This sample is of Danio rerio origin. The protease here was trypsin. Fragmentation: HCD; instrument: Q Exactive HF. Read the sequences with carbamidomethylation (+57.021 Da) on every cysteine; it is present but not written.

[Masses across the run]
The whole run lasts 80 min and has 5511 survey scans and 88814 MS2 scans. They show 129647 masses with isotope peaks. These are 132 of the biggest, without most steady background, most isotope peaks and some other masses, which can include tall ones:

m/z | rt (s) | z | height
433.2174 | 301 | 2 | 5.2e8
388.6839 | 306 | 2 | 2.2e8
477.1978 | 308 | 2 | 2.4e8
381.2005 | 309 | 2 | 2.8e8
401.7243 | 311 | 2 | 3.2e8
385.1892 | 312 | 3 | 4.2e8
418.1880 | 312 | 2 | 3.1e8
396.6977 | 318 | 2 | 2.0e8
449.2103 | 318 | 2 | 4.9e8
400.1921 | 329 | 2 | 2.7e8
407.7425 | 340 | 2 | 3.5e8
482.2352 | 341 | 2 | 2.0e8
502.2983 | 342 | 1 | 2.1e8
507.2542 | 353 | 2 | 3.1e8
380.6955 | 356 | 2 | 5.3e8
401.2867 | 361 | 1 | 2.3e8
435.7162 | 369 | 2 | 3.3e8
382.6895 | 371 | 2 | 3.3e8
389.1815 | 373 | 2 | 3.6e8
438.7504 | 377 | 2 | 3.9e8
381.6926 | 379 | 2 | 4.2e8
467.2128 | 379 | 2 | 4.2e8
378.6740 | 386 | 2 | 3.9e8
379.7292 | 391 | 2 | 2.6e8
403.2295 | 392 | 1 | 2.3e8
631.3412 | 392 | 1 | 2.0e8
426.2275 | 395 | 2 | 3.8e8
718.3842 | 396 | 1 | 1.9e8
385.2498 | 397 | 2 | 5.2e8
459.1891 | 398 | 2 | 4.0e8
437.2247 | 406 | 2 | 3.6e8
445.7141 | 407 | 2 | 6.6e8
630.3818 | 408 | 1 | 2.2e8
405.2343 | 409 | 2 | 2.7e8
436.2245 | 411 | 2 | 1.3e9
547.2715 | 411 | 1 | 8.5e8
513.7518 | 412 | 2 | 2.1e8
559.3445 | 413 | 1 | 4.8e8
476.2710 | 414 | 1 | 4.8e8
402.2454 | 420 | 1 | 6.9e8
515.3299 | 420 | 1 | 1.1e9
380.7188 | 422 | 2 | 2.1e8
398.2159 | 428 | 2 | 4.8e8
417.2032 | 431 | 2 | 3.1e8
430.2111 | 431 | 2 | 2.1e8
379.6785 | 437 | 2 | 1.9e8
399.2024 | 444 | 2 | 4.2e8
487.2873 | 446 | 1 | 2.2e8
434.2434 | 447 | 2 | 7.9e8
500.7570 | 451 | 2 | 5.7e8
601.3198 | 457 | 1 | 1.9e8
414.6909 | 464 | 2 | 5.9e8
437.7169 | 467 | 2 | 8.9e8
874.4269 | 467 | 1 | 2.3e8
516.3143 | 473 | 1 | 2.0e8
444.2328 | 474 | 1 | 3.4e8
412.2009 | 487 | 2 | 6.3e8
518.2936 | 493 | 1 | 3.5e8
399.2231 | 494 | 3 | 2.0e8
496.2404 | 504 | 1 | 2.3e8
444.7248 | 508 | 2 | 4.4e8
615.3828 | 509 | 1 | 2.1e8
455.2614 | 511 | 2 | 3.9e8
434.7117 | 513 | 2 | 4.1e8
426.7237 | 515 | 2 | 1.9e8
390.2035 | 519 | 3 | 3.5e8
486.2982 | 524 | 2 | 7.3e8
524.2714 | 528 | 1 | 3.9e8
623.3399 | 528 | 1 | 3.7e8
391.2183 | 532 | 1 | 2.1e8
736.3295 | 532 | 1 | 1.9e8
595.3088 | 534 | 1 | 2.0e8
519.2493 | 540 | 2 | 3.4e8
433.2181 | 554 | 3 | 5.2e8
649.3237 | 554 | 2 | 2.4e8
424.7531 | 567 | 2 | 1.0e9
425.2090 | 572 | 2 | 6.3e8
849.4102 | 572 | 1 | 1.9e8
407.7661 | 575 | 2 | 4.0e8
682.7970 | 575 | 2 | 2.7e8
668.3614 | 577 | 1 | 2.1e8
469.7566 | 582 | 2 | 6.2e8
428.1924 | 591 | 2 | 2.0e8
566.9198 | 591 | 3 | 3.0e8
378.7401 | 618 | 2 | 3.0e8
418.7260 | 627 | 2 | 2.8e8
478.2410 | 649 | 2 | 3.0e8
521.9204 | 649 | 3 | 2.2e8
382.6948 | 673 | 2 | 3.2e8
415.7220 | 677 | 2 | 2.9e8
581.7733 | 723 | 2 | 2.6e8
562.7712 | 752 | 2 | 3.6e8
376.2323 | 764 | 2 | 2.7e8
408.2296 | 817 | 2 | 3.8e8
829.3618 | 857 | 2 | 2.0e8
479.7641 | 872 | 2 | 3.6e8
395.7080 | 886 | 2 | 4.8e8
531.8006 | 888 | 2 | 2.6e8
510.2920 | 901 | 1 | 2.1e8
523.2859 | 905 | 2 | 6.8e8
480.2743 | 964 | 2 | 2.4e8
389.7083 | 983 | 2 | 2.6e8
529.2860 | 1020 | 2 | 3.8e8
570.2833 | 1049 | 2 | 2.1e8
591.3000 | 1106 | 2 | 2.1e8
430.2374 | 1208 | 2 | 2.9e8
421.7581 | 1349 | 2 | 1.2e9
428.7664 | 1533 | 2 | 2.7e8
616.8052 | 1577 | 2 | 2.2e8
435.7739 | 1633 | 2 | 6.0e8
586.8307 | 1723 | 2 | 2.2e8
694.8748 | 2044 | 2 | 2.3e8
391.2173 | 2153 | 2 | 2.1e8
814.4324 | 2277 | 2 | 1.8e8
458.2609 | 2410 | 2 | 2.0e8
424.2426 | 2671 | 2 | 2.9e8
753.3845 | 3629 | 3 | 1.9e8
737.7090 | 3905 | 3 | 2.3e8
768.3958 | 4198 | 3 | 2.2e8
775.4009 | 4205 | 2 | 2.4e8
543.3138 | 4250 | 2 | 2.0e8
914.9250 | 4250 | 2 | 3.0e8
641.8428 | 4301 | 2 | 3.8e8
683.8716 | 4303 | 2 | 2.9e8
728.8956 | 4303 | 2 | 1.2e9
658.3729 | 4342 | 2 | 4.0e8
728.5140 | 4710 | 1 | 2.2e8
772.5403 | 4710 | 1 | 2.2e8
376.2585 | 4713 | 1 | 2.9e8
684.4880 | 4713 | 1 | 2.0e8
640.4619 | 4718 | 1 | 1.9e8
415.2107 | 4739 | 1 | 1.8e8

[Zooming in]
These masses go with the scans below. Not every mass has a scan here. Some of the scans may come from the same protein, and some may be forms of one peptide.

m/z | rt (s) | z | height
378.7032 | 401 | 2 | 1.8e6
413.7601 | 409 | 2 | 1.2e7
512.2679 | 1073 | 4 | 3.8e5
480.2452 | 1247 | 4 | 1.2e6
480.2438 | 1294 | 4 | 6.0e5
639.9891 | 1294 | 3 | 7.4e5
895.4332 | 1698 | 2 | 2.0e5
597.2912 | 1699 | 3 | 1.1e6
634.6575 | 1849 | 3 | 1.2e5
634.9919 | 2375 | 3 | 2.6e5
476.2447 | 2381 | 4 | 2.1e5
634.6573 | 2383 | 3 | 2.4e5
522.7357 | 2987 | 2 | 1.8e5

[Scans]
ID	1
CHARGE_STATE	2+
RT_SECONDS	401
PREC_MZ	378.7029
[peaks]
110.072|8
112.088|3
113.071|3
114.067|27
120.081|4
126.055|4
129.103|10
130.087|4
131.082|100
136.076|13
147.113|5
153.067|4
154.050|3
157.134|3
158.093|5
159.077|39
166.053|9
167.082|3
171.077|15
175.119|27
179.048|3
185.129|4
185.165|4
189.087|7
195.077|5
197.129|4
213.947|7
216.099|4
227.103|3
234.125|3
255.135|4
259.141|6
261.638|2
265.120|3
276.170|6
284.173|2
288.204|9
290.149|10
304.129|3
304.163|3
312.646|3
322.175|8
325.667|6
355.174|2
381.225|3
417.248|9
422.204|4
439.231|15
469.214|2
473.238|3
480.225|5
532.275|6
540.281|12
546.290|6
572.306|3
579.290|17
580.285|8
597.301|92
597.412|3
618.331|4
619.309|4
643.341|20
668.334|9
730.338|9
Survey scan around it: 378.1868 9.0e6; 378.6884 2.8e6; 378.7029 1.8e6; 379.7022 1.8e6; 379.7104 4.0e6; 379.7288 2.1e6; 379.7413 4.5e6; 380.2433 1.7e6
Interpreted peaks: none
Candidates: unknown

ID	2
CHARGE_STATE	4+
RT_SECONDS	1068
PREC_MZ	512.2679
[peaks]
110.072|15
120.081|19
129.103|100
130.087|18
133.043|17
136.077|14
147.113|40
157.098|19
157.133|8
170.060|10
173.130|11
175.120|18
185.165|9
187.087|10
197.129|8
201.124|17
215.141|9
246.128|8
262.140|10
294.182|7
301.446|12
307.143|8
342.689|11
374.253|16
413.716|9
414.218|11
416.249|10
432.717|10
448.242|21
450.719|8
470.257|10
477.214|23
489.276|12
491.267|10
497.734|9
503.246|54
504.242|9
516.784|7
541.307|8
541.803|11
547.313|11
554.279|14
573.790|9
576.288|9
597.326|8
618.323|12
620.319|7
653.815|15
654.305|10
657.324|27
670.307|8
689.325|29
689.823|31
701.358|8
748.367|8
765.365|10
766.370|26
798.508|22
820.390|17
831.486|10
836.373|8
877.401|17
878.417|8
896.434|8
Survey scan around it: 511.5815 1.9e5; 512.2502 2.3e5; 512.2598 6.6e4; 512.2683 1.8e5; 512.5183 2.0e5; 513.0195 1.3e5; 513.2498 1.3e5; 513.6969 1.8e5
Interpreted peaks:
147.113 → y1 +K
374.253 → y3 +AR
489.276 → y4 +D
618.323 → y5 +E
765.365 → y6 +M(+15.99)
497.734 → y9 2+ +GTA
554.279 → y10 2+ +L
413.716 → b7 2+
470.257 → b8 2+ +L
129.103 → y1-H2O
130.087 → y1-NH3
701.358 → y6-CH4SO
597.326 → b11-NH3 2+
110.072 → immonium H
Candidates:
* KLM(+15.99)HQTALLGTAM(+15.99)EDARK - 0.90
From: thioredoxin-disulfide reductase (NADPH) (txnrd3, A0A8M1PCD1)

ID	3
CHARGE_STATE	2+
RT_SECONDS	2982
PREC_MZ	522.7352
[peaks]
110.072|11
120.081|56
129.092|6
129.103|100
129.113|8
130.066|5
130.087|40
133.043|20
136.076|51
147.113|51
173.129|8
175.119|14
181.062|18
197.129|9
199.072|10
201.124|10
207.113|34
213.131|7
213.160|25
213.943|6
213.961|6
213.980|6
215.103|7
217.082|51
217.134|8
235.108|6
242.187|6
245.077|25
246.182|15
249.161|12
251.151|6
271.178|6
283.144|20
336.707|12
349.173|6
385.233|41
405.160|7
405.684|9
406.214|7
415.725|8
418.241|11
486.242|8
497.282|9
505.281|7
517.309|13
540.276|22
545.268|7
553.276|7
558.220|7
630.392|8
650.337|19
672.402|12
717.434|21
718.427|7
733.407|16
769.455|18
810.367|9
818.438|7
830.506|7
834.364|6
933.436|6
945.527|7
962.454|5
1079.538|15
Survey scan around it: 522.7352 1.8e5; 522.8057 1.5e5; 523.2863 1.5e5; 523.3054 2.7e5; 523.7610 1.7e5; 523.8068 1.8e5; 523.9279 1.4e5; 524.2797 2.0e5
Interpreted peaks:
147.113 → y1 +K
246.182 → y2 +V
406.214 → y3 +C
553.276 → y4 +F
650.337 → y5 +P
810.367 → y6 +C
405.684 → y6 2+
235.108 → b2 +SF
129.103 → y1-H2O
130.087 → y1-NH3
207.113 → a2
405.160 → FCP internal
120.081 → immonium F
133.043 → immonium C(cam)
Candidates:
* SFCPFCVK - 0.99
From: thioredoxin-disulfide reductase (NADPH) (txnrd3, A0A8M1PCD1)

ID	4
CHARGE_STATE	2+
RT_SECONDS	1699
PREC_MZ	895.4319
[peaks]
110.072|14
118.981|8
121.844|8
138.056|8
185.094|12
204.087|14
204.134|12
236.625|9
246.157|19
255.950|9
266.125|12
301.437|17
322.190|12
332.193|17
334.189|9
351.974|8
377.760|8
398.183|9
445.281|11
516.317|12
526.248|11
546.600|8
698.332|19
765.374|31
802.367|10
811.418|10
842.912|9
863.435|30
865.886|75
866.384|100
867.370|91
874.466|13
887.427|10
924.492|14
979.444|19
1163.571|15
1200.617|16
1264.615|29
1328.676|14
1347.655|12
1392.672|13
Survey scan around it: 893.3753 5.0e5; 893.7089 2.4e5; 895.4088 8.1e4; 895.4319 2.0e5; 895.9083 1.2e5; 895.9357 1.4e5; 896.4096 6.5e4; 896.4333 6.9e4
Interpreted peaks:
246.157 → y2 +AR
866.384 → y8
979.444 → y9 +L
1163.571 → y11 +AL
1264.615 → y12 +T
1392.672 → y13 +Q
765.374 → y14 2+ +H
398.183 → b3 +LM(+15.99)H
526.248 → b4 +Q
698.332 → b6 +TA
811.418 → b7 +L
924.492 → b8 +L
802.367 → y8-CH4SO
1200.617 → y12-CH4SO
1328.676 → y13-CH4SO
334.189 → b3-CH4SO
863.435 → parent-CH4SO 2+
110.072 → immonium H
Candidates:
* LM(+15.99)HQTALLGTAM(+15.99)EDAR - 0.99
From: thioredoxin-disulfide reductase (NADPH) (txnrd3, A0A8M1PCD1)

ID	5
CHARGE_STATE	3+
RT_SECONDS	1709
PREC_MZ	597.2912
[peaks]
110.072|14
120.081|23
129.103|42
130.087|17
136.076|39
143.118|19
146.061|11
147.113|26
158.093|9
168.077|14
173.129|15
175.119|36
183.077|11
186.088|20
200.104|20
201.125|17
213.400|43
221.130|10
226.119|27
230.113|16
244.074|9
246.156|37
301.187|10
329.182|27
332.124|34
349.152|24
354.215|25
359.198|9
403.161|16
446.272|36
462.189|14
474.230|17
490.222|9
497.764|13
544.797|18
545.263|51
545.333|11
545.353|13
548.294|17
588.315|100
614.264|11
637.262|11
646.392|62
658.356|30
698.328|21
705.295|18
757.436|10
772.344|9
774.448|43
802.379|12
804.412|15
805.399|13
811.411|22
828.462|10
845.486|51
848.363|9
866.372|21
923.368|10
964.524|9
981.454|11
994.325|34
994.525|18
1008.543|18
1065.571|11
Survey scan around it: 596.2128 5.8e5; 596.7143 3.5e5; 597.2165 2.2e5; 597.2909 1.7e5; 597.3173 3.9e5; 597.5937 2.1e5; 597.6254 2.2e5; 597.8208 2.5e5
The same neutral mass as scan 4, at another charge and at about the same time. The peaks in common include scan 4's b6, b7, y2 and y8.
Interpreted peaks:
175.119 → y1 +R
246.156 → y2 +A
490.222 → y4 +ED
637.262 → y5 +M(+15.99)
866.372 → y8 +GTA
698.328 → b6
811.411 → b7 +L
158.093 → y1-NH3
848.363 → y8-H2O
110.072 → immonium H
Candidates:
* LM(+15.99)HQTALLGTAM(+15.99)EDAR - 0.90
From: thioredoxin-disulfide reductase (NADPH) (txnrd3, A0A8M1PCD1)
Another precursor seems to contribute: QGYAQTVSLAR [z=2] - b2 186.088, b3 349.152, y4 446.272, y6 646.392, y7 774.448, y8 845.486, y9 1008.543, y10 1065.571

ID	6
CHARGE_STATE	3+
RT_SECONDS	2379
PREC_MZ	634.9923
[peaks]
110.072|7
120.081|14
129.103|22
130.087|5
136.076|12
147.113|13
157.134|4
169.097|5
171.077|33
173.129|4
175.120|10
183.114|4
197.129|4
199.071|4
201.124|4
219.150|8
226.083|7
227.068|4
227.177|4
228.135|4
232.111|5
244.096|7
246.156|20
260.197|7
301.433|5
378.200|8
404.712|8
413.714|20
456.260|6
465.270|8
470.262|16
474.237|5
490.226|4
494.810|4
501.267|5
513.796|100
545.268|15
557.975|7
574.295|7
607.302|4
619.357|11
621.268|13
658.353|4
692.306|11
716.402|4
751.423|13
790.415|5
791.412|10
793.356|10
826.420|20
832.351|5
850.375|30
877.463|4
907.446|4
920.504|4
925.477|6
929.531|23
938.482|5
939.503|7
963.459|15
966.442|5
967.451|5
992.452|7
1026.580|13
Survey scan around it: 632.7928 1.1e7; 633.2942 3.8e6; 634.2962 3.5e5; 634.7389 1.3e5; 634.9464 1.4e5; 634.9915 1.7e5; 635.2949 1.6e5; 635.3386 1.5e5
Interpreted peaks:
175.120 → y1 +R
246.156 → y2 +A
490.226 → y4 +ED
621.268 → y5 +M
692.306 → y6 +A
793.356 → y7 +T
850.375 → y8 +G
963.459 → y9 +L
574.295 → y11 2+ +AL
378.200 → b6 2+
826.420 → b7 +A
413.714 → b7 2+
939.503 → b8 +L
470.262 → b8 2+
404.712 → b7-H2O 2+
110.072 → immonium H
Candidates:
* KLM(+15.99)HQTALLGTAMEDAR as its M+1 isotope - 0.98
From: thioredoxin-disulfide reductase (NADPH) (txnrd3, A0A8M1PCD1)

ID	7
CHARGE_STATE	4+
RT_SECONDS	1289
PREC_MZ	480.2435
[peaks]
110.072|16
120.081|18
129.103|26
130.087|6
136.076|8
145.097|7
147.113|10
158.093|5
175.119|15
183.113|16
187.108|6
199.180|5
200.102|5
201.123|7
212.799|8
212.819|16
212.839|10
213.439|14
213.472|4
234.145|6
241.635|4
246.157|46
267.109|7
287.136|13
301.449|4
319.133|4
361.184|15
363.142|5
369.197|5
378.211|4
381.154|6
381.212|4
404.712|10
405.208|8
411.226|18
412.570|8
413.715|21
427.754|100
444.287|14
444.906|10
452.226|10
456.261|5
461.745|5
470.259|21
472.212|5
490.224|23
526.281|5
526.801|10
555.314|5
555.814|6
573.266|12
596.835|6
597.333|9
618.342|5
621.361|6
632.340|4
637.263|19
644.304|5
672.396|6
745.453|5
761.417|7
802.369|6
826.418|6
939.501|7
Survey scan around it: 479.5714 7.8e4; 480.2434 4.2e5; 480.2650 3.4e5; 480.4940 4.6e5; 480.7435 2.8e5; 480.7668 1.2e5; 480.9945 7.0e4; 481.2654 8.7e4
Relative to scan 5, the neutral mass is about 128.09 Da heavier. Shared peaks include scan 5's y1, y2, y4 and y5. Shifted by that mass: scan 5's b6 to 826.418 (b7 here), b7 to 939.501 (b8 here).
Interpreted peaks:
175.119 → y1 +R
246.157 → y2 +A
361.184 → y3 +D
490.224 → y4 +E
637.263 → y5 +M(+15.99)
319.133 → y5 2+
526.281 → b4
826.418 → b7 +QTA
413.715 → b7 2+
939.501 → b8 +L
470.259 → b8 2+
526.801 → b9 2+ +L
555.314 → b10 2+ +G
158.093 → y1-NH3
472.212 → y4-H2O
573.266 → y5-CH4SO
287.136 → y5-CH4SO 2+
644.304 → y6-CH4SO
802.369 → y8-CH4SO
369.197 → b6-H2O 2+
404.712 → b7-H2O 2+
405.208 → b7-NH3 2+
461.745 → b8-NH3 2+
596.835 → b11-H2O 2+
632.340 → b12-H2O 2+
110.072 → immonium H
555.814 → b10 2+ iso1
Candidates:
* KLM(+15.99)HQTALLGTAM(+15.99)EDAR - 0.99
From: thioredoxin-disulfide reductase (NADPH) (txnrd3, A0A8M1PCD1)

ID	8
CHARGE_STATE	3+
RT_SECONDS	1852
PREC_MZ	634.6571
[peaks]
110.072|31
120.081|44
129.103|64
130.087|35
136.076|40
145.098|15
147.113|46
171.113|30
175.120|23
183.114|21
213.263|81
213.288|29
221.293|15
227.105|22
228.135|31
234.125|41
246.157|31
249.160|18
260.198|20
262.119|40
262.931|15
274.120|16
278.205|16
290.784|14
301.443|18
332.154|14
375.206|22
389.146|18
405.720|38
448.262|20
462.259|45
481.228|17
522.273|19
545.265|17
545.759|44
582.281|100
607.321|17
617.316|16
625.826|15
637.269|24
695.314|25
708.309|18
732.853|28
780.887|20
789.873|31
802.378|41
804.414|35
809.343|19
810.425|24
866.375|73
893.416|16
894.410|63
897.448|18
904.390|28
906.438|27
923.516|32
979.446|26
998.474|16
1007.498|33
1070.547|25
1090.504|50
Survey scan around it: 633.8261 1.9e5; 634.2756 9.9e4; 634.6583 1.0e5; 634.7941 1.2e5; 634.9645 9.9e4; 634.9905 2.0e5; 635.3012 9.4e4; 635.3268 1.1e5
Against scan 7, this peptide measures about 16.00 Da lighter. Shared peaks include scan 7's y1, y2 and y5. Moved by the same mass, divided by the ion's charge: that scan's b7 to 810.425, b7 2+ to 405.720, b8 to 923.516, b8 2+ to 462.259.
Interpreted peaks:
175.120 → y1 +R
246.157 → y2 +A
637.269 → y5 +M(+15.99)ED
708.309 → y6 +A
809.343 → y7 +T
866.375 → y8 +G
979.446 → y9 +L
582.281 → y11 2+ +AL
810.425 → b7
405.720 → b7 2+
923.516 → b8 +L
462.259 → b8 2+
481.228 → y9-H2O 2+
110.072 → immonium H
Candidates:
* KLMHQTALLGTAM(+15.99)EDAR - 0.99
From: thioredoxin-disulfide reductase (NADPH) (txnrd3, A0A8M1PCD1)

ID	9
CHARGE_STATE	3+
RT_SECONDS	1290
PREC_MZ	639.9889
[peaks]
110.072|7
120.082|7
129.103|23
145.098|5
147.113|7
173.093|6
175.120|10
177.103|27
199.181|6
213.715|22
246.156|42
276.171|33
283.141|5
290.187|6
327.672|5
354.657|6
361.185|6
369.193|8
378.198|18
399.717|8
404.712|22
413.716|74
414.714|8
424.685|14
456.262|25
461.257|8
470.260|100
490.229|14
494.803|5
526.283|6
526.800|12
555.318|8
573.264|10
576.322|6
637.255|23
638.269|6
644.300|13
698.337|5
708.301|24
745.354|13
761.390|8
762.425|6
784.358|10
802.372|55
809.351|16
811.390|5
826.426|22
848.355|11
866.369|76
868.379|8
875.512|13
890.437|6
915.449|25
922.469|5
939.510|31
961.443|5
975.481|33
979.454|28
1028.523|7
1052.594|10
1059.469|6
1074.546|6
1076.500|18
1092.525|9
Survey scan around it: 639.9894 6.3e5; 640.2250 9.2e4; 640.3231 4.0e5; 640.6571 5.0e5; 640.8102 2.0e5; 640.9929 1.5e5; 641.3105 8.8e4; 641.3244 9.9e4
The same neutral mass as scan 7, at another charge and at about the same time. Shared peaks include scan 7's b8 2+, b9 2+, b10 2+, y1, y2, y3, y4 and y5.
Interpreted peaks:
175.120 → y1 +R
246.156 → y2 +A
361.185 → y3 +D
490.229 → y4 +E
637.255 → y5 +M(+15.99)
708.301 → y6 +A
354.657 → y6 2+
809.351 → y7 +T
866.369 → y8 +G
979.454 → y9 +L
526.283 → b4
327.672 → b5 2+ +Q
378.198 → b6 2+ +T
826.426 → b7 +A
413.716 → b7 2+
939.510 → b8 +L
470.260 → b8 2+
1052.594 → b9 +L
526.800 → b9 2+
555.318 → b10 2+ +G
573.264 → y5-CH4SO
644.300 → y6-CH4SO
745.354 → y7-CH4SO
802.372 → y8-CH4SO
848.355 → y8-H2O
424.685 → y8-H2O 2+
961.443 → y9-H2O
369.193 → b6-H2O 2+
762.425 → b7-CH4SO
404.712 → b7-H2O 2+
875.512 → b8-CH4SO
461.257 → b8-H2O 2+
145.098 → TA-CO internal
173.093 → TA internal
110.072 → immonium H
Candidates:
* KLM(+15.99)HQTALLGTAM(+15.99)EDAR - 0.99
From: thioredoxin-disulfide reductase (NADPH) (txnrd3, A0A8M1PCD1)

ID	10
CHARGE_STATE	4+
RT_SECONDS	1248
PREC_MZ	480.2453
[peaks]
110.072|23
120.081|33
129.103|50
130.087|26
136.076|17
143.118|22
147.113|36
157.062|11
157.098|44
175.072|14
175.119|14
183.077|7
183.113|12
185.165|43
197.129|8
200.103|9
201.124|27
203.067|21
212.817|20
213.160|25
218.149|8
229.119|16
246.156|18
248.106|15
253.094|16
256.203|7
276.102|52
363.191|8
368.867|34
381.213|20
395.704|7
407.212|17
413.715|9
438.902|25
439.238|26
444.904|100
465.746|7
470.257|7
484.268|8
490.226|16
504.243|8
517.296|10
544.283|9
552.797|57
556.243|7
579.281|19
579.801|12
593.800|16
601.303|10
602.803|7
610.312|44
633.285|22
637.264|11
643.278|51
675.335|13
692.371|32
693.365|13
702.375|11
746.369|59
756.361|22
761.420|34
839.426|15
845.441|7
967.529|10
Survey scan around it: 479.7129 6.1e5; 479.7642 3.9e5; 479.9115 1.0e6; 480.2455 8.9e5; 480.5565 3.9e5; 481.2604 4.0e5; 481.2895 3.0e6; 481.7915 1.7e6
The same precursor as scan 7. Shared peaks include that scan's b7 2+, b8 2+, y1, y2, y4 and y5.
Interpreted peaks:
175.119 → y1 +R
246.156 → y2 +A
490.226 → y4 +ED
637.264 → y5 +M(+15.99)
413.715 → b7 2+
470.257 → b8 2+ +L
756.361 → y14-H2O 2+
110.072 → immonium H
Candidates:
* KLM(+15.99)HQTALLGTAM(+15.99)EDAR - 0.90
From: thioredoxin-disulfide reductase (NADPH) (txnrd3, A0A8M1PCD1)

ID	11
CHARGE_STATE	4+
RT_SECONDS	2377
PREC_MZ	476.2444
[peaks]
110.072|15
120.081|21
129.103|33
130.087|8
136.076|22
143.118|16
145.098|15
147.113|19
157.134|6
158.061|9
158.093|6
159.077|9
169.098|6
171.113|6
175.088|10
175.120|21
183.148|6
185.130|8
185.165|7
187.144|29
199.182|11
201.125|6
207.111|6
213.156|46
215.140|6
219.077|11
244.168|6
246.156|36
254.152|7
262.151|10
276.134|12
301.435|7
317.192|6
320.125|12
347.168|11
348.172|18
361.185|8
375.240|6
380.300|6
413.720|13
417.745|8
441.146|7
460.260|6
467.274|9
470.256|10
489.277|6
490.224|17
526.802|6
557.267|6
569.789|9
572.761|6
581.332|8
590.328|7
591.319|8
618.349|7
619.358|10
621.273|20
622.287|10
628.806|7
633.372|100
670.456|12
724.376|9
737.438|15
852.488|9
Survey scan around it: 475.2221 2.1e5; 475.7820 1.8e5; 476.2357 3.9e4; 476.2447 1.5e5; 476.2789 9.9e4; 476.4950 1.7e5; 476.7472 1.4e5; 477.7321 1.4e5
Relative to scan 9, the neutral mass is about 16.00 Da lighter. Recurring here: scan 9's b7 2+, b8 2+, b9 2+, y1, y2, y3 and y4. Shifted by that mass: that scan's y5 to 621.273.
Interpreted peaks:
175.120 → y1 +R
246.156 → y2 +A
361.185 → y3 +D
490.224 → y4 +E
621.273 → y5 +M
413.720 → b7 2+
470.256 → b8 2+ +L
526.802 → b9 2+ +L
158.093 → y1-NH3
110.072 → immonium H
Candidates:
* KLM(+15.99)HQTALLGTAMEDAR - 0.99
From: thioredoxin-disulfide reductase (NADPH) (txnrd3, A0A8M1PCD1)

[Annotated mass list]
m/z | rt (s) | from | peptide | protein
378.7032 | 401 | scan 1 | not assigned | -
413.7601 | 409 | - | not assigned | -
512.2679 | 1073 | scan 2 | KLM(+15.99)HQTALLGTAM(+15.99)EDARK | txnrd3
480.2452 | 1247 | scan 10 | KLM(+15.99)HQTALLGTAM(+15.99)EDAR | txnrd3
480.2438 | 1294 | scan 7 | KLM(+15.99)HQTALLGTAM(+15.99)EDAR | txnrd3
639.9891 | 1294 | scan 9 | KLM(+15.99)HQTALLGTAM(+15.99)EDAR | txnrd3
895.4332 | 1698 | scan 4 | LM(+15.99)HQTALLGTAM(+15.99)EDAR | txnrd3
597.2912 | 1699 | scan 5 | LM(+15.99)HQTALLGTAM(+15.99)EDAR | txnrd3
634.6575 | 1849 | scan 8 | KLMHQTALLGTAM(+15.99)EDAR | txnrd3
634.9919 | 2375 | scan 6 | KLM(+15.99)HQTALLGTAMEDAR as its M+1 isotope | txnrd3
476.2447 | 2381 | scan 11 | KLM(+15.99)HQTALLGTAMEDAR | txnrd3
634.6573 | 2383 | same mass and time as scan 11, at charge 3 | KLM(+15.99)HQTALLGTAMEDAR | txnrd3
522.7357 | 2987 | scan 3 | SFCPFCVK | txnrd3

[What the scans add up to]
- Scans 2, 3, 4, 5, 6, 7, 8, 9, 10 and 11: 4 peptides of thioredoxin-disulfide reductase (NADPH) (txnrd3, A0A8M1PCD1). These scans cover residues 32-39 and 171-188 of its 602 residues.